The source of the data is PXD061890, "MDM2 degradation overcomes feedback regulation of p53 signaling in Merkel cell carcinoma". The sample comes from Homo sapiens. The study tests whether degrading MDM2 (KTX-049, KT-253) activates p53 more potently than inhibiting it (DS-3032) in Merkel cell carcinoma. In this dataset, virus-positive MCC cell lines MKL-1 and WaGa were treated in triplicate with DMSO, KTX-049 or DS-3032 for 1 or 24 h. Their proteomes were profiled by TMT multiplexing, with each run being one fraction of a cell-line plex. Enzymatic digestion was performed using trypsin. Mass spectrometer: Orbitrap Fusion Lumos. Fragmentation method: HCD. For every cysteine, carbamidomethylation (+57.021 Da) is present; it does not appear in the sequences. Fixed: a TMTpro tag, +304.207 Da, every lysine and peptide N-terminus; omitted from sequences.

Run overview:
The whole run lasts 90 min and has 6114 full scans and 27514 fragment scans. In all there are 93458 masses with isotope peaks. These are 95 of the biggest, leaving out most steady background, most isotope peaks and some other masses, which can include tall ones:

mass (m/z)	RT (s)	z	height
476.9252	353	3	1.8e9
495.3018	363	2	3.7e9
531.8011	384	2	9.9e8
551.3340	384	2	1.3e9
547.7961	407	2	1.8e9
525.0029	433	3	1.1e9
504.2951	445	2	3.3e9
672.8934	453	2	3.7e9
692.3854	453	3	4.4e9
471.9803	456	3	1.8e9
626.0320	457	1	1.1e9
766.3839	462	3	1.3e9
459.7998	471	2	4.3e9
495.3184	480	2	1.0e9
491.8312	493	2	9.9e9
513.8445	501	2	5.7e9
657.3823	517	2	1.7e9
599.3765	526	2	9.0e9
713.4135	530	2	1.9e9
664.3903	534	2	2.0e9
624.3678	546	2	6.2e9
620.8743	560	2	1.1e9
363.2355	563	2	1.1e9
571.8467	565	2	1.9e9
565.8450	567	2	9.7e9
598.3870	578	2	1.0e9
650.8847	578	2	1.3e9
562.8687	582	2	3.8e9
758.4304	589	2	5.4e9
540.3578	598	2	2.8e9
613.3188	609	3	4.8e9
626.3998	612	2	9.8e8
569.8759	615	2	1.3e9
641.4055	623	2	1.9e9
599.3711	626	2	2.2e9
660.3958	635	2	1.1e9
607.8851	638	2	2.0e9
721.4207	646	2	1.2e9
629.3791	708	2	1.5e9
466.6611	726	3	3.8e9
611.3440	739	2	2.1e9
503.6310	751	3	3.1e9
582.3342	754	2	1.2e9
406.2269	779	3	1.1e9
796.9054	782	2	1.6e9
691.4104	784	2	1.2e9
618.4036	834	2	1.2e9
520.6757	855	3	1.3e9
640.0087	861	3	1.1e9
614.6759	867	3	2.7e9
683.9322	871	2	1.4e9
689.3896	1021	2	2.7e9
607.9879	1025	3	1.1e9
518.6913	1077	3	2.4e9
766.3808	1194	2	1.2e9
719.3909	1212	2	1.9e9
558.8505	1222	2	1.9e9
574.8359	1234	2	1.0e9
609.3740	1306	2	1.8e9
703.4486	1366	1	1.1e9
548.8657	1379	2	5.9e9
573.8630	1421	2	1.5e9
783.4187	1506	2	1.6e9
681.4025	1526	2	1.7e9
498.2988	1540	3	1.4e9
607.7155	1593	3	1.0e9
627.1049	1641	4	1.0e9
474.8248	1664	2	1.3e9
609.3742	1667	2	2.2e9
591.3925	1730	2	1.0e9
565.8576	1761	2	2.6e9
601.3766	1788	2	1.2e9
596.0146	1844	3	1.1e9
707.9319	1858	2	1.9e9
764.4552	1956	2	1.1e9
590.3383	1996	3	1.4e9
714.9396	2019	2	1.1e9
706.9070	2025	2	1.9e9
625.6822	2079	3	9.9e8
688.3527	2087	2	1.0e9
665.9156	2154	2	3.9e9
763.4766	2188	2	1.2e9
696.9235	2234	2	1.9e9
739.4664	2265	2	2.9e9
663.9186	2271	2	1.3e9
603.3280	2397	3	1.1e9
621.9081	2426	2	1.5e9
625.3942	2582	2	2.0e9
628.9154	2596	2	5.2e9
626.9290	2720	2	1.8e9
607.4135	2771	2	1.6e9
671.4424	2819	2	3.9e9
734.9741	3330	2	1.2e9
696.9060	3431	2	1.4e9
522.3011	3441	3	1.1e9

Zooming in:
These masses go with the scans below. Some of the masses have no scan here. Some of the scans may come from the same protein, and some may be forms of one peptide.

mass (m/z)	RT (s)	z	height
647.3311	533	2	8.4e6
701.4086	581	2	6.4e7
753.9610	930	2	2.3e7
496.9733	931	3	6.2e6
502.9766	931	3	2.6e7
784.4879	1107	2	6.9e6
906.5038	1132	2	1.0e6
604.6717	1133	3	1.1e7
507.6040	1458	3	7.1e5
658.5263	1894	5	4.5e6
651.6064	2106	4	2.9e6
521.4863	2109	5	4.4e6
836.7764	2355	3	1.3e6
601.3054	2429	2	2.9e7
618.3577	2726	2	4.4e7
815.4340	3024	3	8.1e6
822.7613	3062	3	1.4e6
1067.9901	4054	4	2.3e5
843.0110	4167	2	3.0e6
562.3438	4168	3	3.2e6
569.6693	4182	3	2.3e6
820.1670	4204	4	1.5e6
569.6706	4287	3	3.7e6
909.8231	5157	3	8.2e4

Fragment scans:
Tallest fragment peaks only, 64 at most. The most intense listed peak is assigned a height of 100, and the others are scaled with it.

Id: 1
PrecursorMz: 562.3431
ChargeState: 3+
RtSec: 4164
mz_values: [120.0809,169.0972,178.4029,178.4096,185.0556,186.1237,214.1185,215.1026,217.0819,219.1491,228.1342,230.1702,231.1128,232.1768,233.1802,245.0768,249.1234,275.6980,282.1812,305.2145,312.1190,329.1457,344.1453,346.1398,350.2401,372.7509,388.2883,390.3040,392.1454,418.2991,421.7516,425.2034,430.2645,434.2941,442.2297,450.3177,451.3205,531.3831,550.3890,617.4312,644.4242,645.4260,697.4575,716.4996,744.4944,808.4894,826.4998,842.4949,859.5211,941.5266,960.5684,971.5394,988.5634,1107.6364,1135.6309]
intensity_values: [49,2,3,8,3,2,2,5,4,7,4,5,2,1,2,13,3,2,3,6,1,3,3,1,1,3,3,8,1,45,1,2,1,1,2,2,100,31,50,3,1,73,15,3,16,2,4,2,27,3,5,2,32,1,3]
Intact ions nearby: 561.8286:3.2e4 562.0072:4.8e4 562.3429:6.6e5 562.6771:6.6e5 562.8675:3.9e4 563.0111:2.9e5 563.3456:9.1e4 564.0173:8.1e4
Leading candidate: ILNVDEFVK (confident)
Marked peaks:
ion	m/z
imm F	120.0809
NV-CO internal	186.1237
NV internal	214.1185
VD internal	215.1026
DE-CO internal	217.0819
LN internal	228.1342
DE internal	245.0768
y2++	275.6980
tag ion	305.2145
NVD internal	329.1457
VDE internal	344.1453
a1	390.3040
DEF internal	392.1454
b1	418.2991
y1-NH3	434.2941
LNVD internal	442.2297
y1	451.3205
b2	531.3831
y2	550.3890
a3	617.4312
b3	645.4260
y3	697.4575
a4	716.4996
b4	744.4944
y4-H2O	808.4894
y4	826.4998
b5-NH3	842.4949
b5	859.5211
y5	941.5266
a6	960.5684
b6-NH3	971.5394
b6	988.5634
a7	1107.6364
b7	1135.6309

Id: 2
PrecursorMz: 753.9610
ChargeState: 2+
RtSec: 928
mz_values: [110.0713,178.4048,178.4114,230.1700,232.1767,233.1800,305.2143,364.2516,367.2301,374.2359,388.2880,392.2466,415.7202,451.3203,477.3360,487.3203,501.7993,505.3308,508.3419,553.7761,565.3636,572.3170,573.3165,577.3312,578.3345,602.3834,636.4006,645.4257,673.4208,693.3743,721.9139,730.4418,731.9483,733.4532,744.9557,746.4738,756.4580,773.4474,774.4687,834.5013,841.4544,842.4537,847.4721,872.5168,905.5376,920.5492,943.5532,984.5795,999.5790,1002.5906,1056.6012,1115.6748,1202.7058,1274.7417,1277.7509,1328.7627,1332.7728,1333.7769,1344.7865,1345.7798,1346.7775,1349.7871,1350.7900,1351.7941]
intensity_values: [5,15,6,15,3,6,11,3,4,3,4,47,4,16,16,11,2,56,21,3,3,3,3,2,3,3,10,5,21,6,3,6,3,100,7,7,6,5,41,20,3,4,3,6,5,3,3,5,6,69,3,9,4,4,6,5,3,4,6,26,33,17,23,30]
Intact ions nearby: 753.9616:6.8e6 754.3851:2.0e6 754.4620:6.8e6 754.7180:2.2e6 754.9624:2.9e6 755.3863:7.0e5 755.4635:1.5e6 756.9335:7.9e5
Leading candidate: SLPATPQGK (confident)
Marked peaks:
ion	m/z
tag ion	305.2143
a1	364.2516
y4++	367.2301
b1	392.2466
y1	451.3203
a2	477.3360
b2-H2O	487.3203
y7++	501.7993
b2	505.3308
y2	508.3419
b3	602.3834
y3	636.4006
a4	645.4257
b4	673.4208
y4	733.4532
precursor-H2O++	744.9557
a5	746.4738
b5-H2O	756.4580
b5	774.4687
y5	834.5013
y6	905.5376
y7-H2O	984.5795
b7	999.5790
y7	1002.5906
b8	1056.6012
y8	1115.6748

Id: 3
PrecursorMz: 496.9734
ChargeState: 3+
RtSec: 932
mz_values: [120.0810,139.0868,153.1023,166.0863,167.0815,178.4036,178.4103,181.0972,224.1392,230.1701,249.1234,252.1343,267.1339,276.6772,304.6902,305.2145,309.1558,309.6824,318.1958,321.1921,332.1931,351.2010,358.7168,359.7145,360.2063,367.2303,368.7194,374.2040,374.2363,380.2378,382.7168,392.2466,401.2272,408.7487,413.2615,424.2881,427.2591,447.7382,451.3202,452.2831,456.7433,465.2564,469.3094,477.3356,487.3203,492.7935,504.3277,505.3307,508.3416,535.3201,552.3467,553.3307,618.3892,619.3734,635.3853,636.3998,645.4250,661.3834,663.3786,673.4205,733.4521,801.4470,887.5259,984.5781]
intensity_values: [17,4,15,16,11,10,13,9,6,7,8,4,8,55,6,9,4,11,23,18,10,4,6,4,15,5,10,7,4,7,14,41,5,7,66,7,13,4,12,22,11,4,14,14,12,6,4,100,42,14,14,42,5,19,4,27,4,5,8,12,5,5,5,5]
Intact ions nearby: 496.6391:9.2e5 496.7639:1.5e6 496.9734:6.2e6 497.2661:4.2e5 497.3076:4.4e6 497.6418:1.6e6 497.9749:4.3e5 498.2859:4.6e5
Relative to scan 2, the neutral mass is about 18.01 Da lighter. The peaks in common include that scan's b1, b2, b4, y1, y2, y3, y4 and y4++. Moved by the same mass, divided by the ion's charge: that scan's y6 to 887.5259, y7 to 984.5781, y7++ to 492.7935.
Leading candidate: SLPAT(-h2o)PQGK (probable)
Marked peaks:
ion	m/z
PAT(-h2o) internal	252.1343
tag ion	305.2145
T(-h2o)PQ internal	309.1558
y4-NH3++	358.7168
y4++	367.2303
b1	392.2466
y5++	408.7487
y1	451.3202
a2	477.3356
b2-H2O	487.3203
y7++	492.7935
b2	505.3307
y2	508.3416
y3-H2O	618.3892
y3-NH3	619.3734
y3	636.3998
a4	645.4250
b4	673.4205
y4	733.4521
y6	887.5259
y7	984.5781

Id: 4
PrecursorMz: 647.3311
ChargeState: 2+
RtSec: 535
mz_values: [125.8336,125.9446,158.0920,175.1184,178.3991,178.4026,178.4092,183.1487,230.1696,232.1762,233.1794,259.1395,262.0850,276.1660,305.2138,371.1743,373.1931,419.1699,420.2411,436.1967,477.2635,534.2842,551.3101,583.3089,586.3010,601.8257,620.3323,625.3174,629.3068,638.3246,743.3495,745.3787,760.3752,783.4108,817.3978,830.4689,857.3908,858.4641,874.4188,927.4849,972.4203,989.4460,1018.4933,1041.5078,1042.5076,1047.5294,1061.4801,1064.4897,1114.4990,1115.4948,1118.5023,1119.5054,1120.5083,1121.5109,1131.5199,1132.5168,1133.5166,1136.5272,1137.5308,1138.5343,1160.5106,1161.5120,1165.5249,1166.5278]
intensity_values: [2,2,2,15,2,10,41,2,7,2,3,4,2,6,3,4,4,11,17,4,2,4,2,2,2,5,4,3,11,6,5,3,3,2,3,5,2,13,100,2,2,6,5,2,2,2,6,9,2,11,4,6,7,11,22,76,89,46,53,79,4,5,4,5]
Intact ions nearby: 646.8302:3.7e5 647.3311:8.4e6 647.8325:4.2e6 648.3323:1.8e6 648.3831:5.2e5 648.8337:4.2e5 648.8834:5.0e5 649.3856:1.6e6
Leading candidate: DGGNPLCTR (confident)
Marked peaks:
ion	m/z
y1-NH3	158.0920
y1	175.1184
y2-NH3	259.1395
y2	276.1660
tag ion	305.2138
PLC internal	371.1743
y3-NH3	419.1699
b1	420.2411
y3	436.1967
b2	477.2635
b3	534.2842
y5-NH3	629.3068
precursor-H2O++	638.3246
y6-NH3	743.3495
b5	745.3787
y6	760.3752
y7	817.3978
a6	830.4689
y8-NH3	857.3908
b6	858.4641
y8	874.4188
b7	1018.4933

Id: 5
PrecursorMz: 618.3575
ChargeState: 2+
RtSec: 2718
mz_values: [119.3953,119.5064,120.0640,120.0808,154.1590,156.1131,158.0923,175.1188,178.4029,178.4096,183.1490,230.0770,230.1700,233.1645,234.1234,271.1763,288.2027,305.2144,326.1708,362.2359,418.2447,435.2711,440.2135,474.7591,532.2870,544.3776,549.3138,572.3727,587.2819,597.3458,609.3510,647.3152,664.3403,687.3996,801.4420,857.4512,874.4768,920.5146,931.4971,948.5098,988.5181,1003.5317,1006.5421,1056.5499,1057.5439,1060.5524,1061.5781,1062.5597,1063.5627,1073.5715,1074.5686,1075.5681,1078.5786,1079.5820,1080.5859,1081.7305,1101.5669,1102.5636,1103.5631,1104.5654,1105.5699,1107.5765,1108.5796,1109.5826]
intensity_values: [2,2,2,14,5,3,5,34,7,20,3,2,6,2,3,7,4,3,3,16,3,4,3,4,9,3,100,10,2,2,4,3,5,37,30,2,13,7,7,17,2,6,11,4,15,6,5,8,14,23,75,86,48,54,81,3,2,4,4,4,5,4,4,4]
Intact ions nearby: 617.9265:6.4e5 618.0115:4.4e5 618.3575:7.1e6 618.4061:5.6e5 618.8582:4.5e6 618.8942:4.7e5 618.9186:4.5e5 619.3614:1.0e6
Leading candidate: GPLDNFLR (confident)
Marked peaks:
ion	m/z
imm F	120.0808
y1-NH3	158.0923
y1	175.1188
y2-NH3	271.1763
y2	288.2027
tag ion	305.2144
PLD internal	326.1708
b1	362.2359
y3-NH3	418.2447
y3	435.2711
PLDN internal	440.2135
y4-NH3	532.2870
a3	544.3776
y4	549.3138
b3	572.3727
PLDNF internal	587.2819
precursor-H2O++	609.3510
y5-NH3	647.3152
y5	664.3403
b4	687.3996
b5	801.4420
y7-NH3	857.4512
y7	874.4768
a6	920.5146
b6	948.5098

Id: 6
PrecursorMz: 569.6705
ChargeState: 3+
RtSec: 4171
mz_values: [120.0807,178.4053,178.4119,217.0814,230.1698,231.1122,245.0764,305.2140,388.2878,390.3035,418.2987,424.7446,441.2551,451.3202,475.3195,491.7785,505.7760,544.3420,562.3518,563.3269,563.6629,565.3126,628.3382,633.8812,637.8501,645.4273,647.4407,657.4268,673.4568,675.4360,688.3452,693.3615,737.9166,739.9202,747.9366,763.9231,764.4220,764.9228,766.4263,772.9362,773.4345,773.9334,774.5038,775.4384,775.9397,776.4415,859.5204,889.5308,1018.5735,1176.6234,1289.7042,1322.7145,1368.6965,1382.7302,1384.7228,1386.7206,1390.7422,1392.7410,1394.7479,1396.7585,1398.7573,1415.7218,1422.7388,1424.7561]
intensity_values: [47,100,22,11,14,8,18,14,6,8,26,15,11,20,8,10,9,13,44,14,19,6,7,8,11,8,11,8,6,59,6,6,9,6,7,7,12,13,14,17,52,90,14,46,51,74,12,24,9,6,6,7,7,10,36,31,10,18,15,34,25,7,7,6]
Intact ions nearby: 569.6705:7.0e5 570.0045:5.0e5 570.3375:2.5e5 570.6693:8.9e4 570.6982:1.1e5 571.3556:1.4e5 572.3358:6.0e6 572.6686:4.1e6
Leading candidate: ILNVDEFVK, carrying a sodium ion in place of a proton (+21.982 Da) at an undetermined site (possible)
Marked peaks:
ion	m/z
imm F	120.0807
tag ion	305.2140
a1	390.3035
b1	418.2987
y4++	424.7446
y1	451.3202
precursor-H2O+++	563.6629
b3	645.4273
b5	859.5204
y7	1176.6234
y8	1289.7042

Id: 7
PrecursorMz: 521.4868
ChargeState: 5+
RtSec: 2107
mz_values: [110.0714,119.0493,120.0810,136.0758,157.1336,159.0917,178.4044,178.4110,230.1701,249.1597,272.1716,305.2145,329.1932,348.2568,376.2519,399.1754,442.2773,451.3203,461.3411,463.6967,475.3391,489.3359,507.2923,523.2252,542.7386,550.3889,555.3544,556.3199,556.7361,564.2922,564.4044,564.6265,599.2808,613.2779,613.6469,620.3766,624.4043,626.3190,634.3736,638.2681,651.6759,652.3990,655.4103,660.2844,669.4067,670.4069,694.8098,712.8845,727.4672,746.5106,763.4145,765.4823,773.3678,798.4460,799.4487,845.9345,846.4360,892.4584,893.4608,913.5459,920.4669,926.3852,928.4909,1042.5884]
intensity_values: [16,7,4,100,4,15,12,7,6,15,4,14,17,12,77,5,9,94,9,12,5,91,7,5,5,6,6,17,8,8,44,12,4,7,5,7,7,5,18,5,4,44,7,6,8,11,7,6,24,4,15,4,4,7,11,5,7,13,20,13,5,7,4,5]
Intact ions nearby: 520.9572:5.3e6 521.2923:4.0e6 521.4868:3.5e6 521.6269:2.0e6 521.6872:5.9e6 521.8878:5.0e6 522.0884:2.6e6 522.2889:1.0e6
Leading candidate: ALYLAENHAHHEWYLK (confident)
Marked peaks:
ion	m/z
imm H	110.0714
imm Y	136.0758
imm W	159.0917
tag ion	305.2145
a1	348.2568
b1	376.2519
y1	451.3203
a2	461.3411
b2	489.3359
b12+++	564.2922
y2	564.4044
b12+++ iso1	564.6265
y12+++	613.6469
a3	624.4043
b13+++	626.3190
b3	652.3990
b10++	712.8845
y3	727.4672
b4	765.4823
b12++	845.9345
b12++ iso1	846.4360
y4	913.5459
y5	1042.5884

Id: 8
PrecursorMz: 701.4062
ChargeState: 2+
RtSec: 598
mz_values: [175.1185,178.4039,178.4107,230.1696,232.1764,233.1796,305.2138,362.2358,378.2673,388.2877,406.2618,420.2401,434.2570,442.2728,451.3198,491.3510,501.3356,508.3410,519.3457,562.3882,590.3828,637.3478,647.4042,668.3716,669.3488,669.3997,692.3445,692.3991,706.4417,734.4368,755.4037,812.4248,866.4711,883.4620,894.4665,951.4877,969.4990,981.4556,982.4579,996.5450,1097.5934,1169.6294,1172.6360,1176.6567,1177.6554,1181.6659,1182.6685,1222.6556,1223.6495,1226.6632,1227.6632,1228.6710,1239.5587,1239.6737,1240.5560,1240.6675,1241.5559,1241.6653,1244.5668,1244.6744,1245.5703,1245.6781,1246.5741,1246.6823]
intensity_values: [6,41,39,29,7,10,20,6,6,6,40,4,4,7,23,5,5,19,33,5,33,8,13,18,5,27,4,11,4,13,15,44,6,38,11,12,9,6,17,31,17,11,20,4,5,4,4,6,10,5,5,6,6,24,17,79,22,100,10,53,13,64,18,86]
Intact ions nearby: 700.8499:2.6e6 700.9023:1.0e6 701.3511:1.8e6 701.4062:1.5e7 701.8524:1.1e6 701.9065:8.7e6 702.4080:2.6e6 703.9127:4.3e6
Leading candidate: TLAGSCGK (confident)
Marked peaks:
ion	m/z
tag ion	305.2138
a1	378.2673
b1	406.2618
y1	451.3198
a2	491.3510
b2-H2O	501.3356
y2	508.3410
b2	519.3457
a3	562.3882
b3	590.3828
b4	647.4042
y3	668.3716
precursor-H2O++	692.3991
a5	706.4417
b5	734.4368
y4	755.4037
y5	812.4248
a6	866.4711
y6	883.4620
b6	894.4665
b7	951.4877
y7	996.5450

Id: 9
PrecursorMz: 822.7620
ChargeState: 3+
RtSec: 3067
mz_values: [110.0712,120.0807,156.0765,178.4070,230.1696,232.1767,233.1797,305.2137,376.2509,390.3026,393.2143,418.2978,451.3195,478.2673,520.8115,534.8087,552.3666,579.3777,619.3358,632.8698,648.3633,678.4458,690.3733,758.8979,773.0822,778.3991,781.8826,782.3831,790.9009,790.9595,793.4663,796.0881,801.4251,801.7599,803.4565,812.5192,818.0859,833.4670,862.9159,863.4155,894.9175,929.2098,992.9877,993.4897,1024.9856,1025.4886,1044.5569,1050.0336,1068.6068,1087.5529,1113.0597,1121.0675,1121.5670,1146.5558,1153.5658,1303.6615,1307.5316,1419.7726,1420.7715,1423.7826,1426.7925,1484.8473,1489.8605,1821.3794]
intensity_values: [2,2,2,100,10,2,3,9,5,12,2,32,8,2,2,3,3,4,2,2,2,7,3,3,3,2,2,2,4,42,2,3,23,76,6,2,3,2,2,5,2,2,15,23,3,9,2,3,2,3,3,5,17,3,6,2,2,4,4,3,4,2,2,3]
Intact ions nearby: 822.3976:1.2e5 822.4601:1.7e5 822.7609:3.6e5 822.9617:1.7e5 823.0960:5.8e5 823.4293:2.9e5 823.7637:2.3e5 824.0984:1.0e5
Leading candidate: LPLM(ox)ECVQMTQDVQK + a sodium ion in place of a proton (+21.982 Da) (site open) (possible)
Marked peaks:
ion	m/z
tag ion	305.2137
a1	390.3026
b1	418.2978
y1	451.3195
y2	579.3777
y3	678.4458
y10++	781.8826
y10++ iso1	782.3831
precursor-CH4SO+++	801.4251
y14-CH4SO++	992.9877
y14-CH4SO++ iso1	993.4897
y14++	1024.9856
y6	1044.5569
y8	1303.6615

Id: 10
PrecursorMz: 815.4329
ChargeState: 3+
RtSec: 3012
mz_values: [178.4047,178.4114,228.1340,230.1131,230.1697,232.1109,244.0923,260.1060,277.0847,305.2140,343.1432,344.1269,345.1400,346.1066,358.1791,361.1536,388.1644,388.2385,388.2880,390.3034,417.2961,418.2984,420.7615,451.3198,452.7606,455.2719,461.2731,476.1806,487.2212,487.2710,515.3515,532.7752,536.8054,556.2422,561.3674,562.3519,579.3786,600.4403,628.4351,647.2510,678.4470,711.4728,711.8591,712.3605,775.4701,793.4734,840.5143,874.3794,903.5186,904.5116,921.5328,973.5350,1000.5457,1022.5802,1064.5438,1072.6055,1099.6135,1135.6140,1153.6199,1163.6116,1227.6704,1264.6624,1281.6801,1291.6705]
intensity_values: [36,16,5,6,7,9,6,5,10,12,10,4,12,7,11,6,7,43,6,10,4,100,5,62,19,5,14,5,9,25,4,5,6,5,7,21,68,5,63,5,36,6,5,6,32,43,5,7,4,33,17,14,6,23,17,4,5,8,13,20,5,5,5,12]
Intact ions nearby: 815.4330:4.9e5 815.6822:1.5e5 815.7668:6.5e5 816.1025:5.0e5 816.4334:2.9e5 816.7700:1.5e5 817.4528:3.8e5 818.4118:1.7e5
Leading candidate: LPLM(ox)ECVQMTQDVQK (confident)
Marked peaks:
ion	m/z
VQ internal	228.1340
TQ internal	230.1131
CV-CO internal	232.1109
QD internal	244.0923
CV internal	260.1060
M(ox)E internal	277.0847
tag ion	305.2140
QMT-H2O internal	343.1432
TQD internal	345.1400
PLM(ox) internal	358.1791
QMT internal	361.1536
CVQ internal	388.1644
y4-H2O++	388.2385
a1	390.3034
b1	418.2984
y1	451.3198
y5-NH3++	452.7606
y5++	461.2731
MTQD internal	476.1806
PLM(ox)E internal	487.2212
b2	515.3515
y2-H2O	561.3674
y2-NH3	562.3519
y2	579.3786
a3	600.4403
b3	628.4351
PLM(ox)EC internal	647.2510
y3	678.4470
b4-CH4SO	711.4728
b4	775.4701
y4	793.4734
b5-CH4SO	840.5143
y5-H2O	903.5186
b5	904.5116
y5	921.5328
b6-CH4SO	1000.5457
y6	1022.5802
b6	1064.5438
b7-CH4SO	1099.6135
y7-H2O	1135.6140
y7	1153.6199
b7	1163.6116
b8-CH4SO	1227.6704
y8-NH3	1264.6624
y8	1281.6801
b8	1291.6705

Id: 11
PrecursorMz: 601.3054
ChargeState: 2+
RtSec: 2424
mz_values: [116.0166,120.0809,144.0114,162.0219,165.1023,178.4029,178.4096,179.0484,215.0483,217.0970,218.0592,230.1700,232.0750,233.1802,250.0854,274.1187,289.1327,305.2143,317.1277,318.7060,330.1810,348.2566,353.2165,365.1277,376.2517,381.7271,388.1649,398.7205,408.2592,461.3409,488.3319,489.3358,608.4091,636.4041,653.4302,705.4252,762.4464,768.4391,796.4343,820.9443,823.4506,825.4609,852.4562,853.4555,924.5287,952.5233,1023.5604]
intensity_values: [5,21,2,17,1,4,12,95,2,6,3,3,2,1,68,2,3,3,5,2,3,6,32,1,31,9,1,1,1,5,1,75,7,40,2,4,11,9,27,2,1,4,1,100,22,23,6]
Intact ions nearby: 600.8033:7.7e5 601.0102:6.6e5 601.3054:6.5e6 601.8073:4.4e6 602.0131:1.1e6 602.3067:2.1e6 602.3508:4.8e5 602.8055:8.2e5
Leading candidate: ALFCGVAC (confident)
Marked peaks:
ion	m/z
imm F	120.0809
y1	179.0484
CG internal	218.0592
y2-H2O	232.0750
y2	250.0854
tag ion	305.2143
CGV internal	317.1277
a1	348.2566
FCG internal	365.1277
b1	376.2517
y4-H2O	388.1649
a2	461.3409
b2	489.3358
a3	608.4091
b3	636.4041
a4	768.4391
b4	796.4343
a5	825.4609
b5	853.4555
a6	924.5287
b6	952.5233
b7	1023.5604

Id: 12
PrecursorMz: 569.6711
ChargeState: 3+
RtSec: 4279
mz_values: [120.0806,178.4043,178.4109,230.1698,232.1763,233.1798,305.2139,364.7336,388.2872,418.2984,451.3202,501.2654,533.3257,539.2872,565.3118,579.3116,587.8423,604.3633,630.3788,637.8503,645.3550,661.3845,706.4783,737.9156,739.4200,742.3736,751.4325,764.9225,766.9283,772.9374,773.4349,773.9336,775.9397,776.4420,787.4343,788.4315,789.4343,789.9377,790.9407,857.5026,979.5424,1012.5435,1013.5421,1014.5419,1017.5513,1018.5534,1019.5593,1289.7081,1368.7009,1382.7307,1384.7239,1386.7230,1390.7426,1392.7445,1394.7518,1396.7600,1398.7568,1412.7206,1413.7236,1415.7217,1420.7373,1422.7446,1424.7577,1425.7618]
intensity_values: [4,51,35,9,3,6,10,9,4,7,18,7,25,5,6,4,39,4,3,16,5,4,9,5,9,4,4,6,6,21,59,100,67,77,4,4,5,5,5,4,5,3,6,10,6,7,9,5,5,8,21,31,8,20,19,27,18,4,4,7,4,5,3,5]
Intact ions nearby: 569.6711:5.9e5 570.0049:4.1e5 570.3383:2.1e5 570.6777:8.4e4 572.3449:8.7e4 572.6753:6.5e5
Leading candidate: no reliable match

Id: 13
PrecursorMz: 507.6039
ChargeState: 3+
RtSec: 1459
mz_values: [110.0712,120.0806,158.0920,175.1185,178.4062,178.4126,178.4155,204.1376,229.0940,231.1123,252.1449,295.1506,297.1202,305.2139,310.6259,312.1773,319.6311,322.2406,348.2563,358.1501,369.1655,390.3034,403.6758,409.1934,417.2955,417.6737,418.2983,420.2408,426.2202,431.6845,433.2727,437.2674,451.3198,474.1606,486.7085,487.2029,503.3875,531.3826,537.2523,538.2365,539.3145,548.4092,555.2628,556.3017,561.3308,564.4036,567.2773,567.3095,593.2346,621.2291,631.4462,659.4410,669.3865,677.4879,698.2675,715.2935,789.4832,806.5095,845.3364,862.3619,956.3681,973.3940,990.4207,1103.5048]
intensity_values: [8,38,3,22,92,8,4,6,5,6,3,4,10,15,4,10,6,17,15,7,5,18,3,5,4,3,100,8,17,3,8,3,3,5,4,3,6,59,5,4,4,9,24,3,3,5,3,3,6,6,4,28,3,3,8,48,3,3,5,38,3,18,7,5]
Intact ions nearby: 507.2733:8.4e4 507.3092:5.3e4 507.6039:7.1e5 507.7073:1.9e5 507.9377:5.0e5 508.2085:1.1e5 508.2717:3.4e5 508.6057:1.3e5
Leading candidate: LLQFCENHR (confident)
Marked peaks:
ion	m/z
imm H	110.0712
imm F	120.0806
y1-NH3	158.0920
y1	175.1185
y2-NH3	295.1506
tag ion	305.2139
y2	312.1773
y5++	358.1501
a1	390.3034
y3-NH3	409.1934
b1	418.2983
y3	426.2202
y6++	431.6845
y7-H2O++	486.7085
y7-NH3++	487.2029
a2	503.3875
b2	531.3826
y4-H2O	537.2523
y4-NH3	538.2365
y4	555.2628
a3	631.4462
b3	659.4410
y5-NH3	698.2675
y5	715.2935
b4-NH3	789.4832
b4	806.5095
y6-NH3	845.3364
y6	862.3619
y7-NH3	973.3940
y7	990.4207
y8	1103.5048

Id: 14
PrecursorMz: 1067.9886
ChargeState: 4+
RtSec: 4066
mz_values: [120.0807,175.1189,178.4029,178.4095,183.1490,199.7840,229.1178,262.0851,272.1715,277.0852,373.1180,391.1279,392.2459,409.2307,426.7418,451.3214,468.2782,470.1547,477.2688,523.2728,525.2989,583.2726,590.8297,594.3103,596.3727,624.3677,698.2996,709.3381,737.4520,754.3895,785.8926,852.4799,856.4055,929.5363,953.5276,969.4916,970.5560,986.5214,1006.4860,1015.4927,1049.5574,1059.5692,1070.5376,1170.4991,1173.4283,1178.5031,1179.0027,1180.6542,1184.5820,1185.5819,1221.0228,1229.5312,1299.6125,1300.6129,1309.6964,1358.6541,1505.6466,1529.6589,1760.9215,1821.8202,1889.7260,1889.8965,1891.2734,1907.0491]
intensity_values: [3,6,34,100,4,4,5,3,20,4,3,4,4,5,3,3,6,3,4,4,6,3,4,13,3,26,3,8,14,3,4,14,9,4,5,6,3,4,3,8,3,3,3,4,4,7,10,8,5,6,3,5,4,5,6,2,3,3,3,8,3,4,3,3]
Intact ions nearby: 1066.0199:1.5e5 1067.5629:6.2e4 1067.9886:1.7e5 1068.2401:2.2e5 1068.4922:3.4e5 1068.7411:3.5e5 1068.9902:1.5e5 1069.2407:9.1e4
Leading candidate: YGVLDTNIENM(ox)ELTPLEQDDEDDDNTLFDANHPR (confident)
Marked peaks:
ion	m/z
imm F	120.0807
y1	175.1189
y2	272.1715
ENM(ox)-H2O internal	373.1180
ENM(ox) internal	391.1279
y3	409.2307
b1	468.2782
y4	523.2728
b2	525.2989
PLEQD internal	583.2726
y5	594.3103
a3	596.3727
b3	624.3677
PLEQDD internal	698.2996
y6	709.3381
b4	737.4520
b5	852.4799
y7	856.4055
b6	953.5276
y8	969.4916
b7-H2O	1049.5574
y9	1070.5376
y20++	1178.5031
y20++ iso1	1179.0027
b8	1180.6542
y10	1184.5820
y10 iso1	1185.5819
y11	1299.6125
y11 iso1	1300.6129
b9	1309.6964
y13	1529.6589

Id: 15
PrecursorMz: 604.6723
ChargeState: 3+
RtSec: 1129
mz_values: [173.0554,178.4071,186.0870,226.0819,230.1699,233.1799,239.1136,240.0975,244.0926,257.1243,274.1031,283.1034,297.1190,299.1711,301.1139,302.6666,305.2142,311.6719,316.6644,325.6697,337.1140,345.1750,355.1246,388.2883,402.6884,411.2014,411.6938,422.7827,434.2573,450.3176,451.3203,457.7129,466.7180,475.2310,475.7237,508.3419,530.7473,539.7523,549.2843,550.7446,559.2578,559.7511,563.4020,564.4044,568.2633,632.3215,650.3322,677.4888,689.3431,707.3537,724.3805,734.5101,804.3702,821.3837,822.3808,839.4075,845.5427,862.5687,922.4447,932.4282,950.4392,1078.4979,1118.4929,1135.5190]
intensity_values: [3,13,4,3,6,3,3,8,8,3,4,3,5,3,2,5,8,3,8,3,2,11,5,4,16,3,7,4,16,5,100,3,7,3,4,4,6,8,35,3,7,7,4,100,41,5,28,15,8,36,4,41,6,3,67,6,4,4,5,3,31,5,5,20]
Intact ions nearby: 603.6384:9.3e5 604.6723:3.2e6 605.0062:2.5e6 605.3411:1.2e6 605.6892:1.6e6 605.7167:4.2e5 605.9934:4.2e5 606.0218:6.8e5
Leading candidate: EDTGDQQGLLK (confident)
Marked peaks:
ion	m/z
GD internal	173.0554
QG internal	186.0870
DQ internal	244.0926
QQ internal	257.1243
DTG internal	274.1031
QGL internal	299.1711
GDQ internal	301.1139
tag ion	305.2142
b1	434.2573
y1	451.3203
b2	549.2843
y2	564.4044
b3-H2O	632.3215
b3	650.3322
y3	677.4888
b4-H2O	689.3431
b4	707.3537
y4	734.5101
b5-H2O	804.3702
b5	822.3808
y5-NH3	845.5427
y5	862.5687
a6	922.4447
b6-H2O	932.4282
b6	950.4392
b7	1078.4979
b8-NH3	1118.4929
b8	1135.5190

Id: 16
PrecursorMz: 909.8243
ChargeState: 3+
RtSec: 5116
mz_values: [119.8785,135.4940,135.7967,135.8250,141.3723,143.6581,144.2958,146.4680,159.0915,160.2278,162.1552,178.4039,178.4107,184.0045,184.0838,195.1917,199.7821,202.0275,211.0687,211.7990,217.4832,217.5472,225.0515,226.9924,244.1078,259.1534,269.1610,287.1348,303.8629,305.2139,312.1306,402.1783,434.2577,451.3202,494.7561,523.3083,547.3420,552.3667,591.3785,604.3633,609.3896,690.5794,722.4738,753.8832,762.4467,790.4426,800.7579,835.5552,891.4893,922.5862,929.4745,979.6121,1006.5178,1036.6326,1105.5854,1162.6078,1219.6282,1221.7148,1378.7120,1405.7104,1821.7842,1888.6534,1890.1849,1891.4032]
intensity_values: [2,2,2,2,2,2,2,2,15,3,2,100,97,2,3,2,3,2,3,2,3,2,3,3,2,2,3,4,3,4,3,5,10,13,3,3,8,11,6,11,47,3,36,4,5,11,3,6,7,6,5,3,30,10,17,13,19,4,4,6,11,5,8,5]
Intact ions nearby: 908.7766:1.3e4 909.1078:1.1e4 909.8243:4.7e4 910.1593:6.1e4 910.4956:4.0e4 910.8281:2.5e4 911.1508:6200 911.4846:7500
Leading candidate: EIGWTDVGGWTGQGGSILGTK (confident)
Marked peaks:
ion	m/z
imm W	159.0915
GW internal	244.1078
TGQ internal	287.1348
tag ion	305.2139
GGWT internal	402.1783
b1	434.2577
y1	451.3202
b2	547.3420
y2	552.3667
y3-H2O	591.3785
b3	604.3633
y3	609.3896
y4	722.4738
a4	762.4467
b4	790.4426
y5	835.5552
b5	891.4893
y6	922.5862
y7	979.6121
b6	1006.5178
y8	1036.6326
b7	1105.5854
b8	1162.6078
b9	1219.6282
y10	1221.7148
b10	1405.7104

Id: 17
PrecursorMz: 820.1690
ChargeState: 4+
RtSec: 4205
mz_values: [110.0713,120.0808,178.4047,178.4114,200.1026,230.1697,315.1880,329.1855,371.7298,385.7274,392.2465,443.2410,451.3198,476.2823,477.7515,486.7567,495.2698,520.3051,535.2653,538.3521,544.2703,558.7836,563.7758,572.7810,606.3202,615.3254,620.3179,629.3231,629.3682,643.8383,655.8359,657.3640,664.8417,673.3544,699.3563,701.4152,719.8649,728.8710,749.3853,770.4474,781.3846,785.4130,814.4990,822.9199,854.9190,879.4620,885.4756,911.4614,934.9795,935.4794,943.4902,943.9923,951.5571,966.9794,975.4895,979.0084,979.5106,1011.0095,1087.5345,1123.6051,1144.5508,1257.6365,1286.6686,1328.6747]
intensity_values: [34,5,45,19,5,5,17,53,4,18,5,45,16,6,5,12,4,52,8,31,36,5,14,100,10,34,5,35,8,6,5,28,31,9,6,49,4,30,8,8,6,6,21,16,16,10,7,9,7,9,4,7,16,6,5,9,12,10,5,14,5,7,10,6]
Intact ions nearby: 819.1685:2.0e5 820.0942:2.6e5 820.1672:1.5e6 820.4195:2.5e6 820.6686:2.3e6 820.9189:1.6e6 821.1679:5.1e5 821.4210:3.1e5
Leading candidate: SQHLDSDGLAQIFM(ox)QYGDHLYSK (confident)
Marked peaks:
ion	m/z
imm H	110.0713
imm F	120.0808
AQ internal	200.1026
b3++	329.1855
b4++	385.7274
b1	392.2465
b5++	443.2410
y1	451.3198
y5++	476.2823
b6-H2O++	477.7515
b6++	486.7567
b2	520.3051
b7-H2O++	535.2653
y2	538.3521
b7++	544.2703
b8-H2O++	563.7758
b8++	572.7810
b9-H2O++	620.3179
b9++	629.3231
a3	629.3682
y8++	643.8383
b10-H2O++	655.8359
b3	657.3640
b10++	664.8417
y9-NH3++	699.3563
y3	701.4152
b11-H2O++	719.8649
b11++	728.8710
y10-CH4SO++	749.3853
b4	770.4474
y10++	781.3846
b12++	785.4130
y4	814.4990
y11-CH4SO++	822.9199
y11++	854.9190
y12-CH4SO++	879.4620
b5	885.4756
y12++	911.4614
y13-CH4SO++	943.4902
y13-CH4SO++ iso1	943.9923
y5	951.5571
y13-NH3++	966.9794
y13++	975.4895
y14-CH4SO++	979.0084
y14-CH4SO++ iso1	979.5106
y14++	1011.0095
b7	1087.5345
y7	1123.6051
b8	1144.5508
b9	1257.6365
y8	1286.6686
b10	1328.6747

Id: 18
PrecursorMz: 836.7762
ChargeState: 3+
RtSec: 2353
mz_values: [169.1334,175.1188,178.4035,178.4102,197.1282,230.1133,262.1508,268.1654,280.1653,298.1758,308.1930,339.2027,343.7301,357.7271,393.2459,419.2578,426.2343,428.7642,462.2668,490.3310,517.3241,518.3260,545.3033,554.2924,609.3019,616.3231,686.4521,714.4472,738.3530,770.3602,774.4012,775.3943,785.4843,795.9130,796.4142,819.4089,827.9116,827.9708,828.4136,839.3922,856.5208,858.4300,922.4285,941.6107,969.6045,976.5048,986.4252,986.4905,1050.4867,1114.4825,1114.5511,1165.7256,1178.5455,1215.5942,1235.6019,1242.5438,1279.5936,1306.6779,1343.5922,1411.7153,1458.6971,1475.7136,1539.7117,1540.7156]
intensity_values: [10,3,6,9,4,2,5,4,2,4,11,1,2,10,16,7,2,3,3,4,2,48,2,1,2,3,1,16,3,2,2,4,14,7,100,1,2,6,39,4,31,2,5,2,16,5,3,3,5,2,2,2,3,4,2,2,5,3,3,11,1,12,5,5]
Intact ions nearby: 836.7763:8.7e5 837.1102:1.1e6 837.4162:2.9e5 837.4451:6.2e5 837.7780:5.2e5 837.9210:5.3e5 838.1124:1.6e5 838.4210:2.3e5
Leading candidate: NVPVAALPVTQQM(ox)TEM(ox)SISR (confident)
Marked peaks:
ion	m/z
y1	175.1188
y2	262.1508
PVA internal	268.1654
PVT-H2O internal	280.1653
PVT internal	298.1758
PVAA internal	339.2027
b1	419.2578
PVTQ internal	426.2343
y4	462.2668
a2	490.3310
b2	518.3260
y5-CH4SO	545.3033
PVTQQ internal	554.2924
y5	609.3019
a4	686.4521
b4	714.4472
y13++	770.3602
y7-CH4SO	775.3943
b5	785.4843
y7	839.3922
b6	856.5208
y8-CH4SO	922.4285
a7	941.6107
b7	969.6045
y8	986.4252
y9-CH4SO	1050.4867
y9	1114.4825
b9	1165.7256
y10-CH4SO	1178.5455
y10	1242.5438
y11-CH4SO	1279.5936
y11	1343.5922
y13-CH4SO	1475.7136
y13	1539.7117
y13 iso1	1540.7156

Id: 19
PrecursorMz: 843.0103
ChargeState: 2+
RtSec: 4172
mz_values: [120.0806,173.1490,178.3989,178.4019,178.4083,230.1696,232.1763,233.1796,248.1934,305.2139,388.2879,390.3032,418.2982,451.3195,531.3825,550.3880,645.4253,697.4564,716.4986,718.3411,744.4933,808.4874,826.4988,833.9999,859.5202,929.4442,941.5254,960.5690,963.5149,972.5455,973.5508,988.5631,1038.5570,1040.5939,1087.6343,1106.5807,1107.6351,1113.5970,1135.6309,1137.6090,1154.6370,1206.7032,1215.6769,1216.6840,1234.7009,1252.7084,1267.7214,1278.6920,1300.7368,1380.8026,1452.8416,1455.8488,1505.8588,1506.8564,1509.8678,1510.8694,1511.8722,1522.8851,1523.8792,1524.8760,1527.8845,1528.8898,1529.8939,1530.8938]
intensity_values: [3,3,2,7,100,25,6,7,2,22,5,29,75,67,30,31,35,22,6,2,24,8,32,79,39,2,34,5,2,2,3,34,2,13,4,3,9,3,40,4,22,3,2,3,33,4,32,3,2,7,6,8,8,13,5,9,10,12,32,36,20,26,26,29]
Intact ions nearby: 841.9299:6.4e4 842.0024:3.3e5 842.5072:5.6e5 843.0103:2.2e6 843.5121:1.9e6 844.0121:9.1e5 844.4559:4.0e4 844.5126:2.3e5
Same neutral mass as scan 1, in a different charge state and at about the same time. The peaks in common include scan 1's b5, b6, b7, y1, y2, y3, y4 and y5.
Leading candidate: ILNVDEFVK (confident)
Marked peaks:
ion	m/z
imm F	120.0806
tag ion	305.2139
a1	390.3032
b1	418.2982
y1	451.3195
b2	531.3825
y2	550.3880
b3	645.4253
y3	697.4564
a4	716.4986
b4	744.4933
y4-H2O	808.4874
y4	826.4988
precursor-H2O++	833.9999
b5	859.5202
y5	941.5254
a6	960.5690
b6	988.5631
y6	1040.5939
a7	1107.6351
b7	1135.6309
y7-NH3	1137.6090
y7	1154.6370
a8	1206.7032
b8-H2O	1216.6840
b8	1234.7009
y8	1267.7214

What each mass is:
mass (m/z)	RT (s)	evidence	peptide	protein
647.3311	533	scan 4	DGGNPLCTR	VPS11
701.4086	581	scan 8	TLAGSCGK	CHAF1A
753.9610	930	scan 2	SLPATPQGK	CHAF1A
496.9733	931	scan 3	SLPAT(-h2o)PQGK	CHAF1A
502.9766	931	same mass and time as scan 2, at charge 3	SLPATPQGK	CHAF1A
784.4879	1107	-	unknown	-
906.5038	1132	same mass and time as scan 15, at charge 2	EDTGDQQGLLK	CHAF1A
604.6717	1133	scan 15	EDTGDQQGLLK	CHAF1A
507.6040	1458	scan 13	LLQFCENHR	CHAF1A
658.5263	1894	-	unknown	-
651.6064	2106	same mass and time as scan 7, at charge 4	ALYLAENHAHHEWYLK	VPS11
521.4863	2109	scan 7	ALYLAENHAHHEWYLK	VPS11
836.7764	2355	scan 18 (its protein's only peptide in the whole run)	NVPVAALPVTQQM(ox)TEM(ox)SISR	ZFAND5 (rests on one peptide)
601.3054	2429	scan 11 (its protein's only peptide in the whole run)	ALFCGVAC	EXOSC5 (rests on one peptide)
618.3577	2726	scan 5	GPLDNFLR	CHAF1A
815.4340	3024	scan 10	LPLM(ox)ECVQMTQDVQK	PFKP
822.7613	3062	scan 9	LPLM(ox)ECVQMTQDVQK with a sodium ion in place of a proton (+21.982 Da); the site is not settled (only a guess)	PFKP, if the peptide is right
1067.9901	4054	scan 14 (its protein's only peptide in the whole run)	YGVLDTNIENM(ox)ELTPLEQDDEDDDNTLFDANHPR	FAM174A (rests on one peptide)
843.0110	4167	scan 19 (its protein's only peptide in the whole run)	ILNVDEFVK	INTS7 (rests on one peptide)
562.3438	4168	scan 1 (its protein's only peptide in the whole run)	ILNVDEFVK	INTS7 (rests on one peptide)
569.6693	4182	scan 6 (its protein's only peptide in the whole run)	ILNVDEFVK with a sodium ion in place of a proton (+21.982 Da); the site is not settled (only a guess)	INTS7, if the peptide is right (rests on one peptide)
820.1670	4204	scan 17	SQHLDSDGLAQIFM(ox)QYGDHLYSK	VPS11
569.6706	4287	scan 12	unknown	-
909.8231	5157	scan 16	EIGWTDVGGWTGQGGSILGTK	PFKP

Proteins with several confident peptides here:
- Scans 2, 3, 5, 8, 13 and 15: 5 peptides of Chromatin assembly factor 1 subunit A (CHAF1A, Q13111). These scans cover residues 96-103, 152-162, 255-263, 460-467 and 559-567 of its 956 residues.
- Scans 4, 7 and 17: 3 peptides of Vacuolar protein sorting-associated protein 11 homolog (VPS11, Q9H270). These scans cover residues 122-130, 379-401 and 502-517 of its 941 residues.
- Scans 10 and 16: 2 peptides of ATP-dependent 6-phosphofructokinase, platelet type (PFKP, Q01813). These scans cover residues 355-369 and 460-480 of its 784 residues. Scan 9 may belong here too.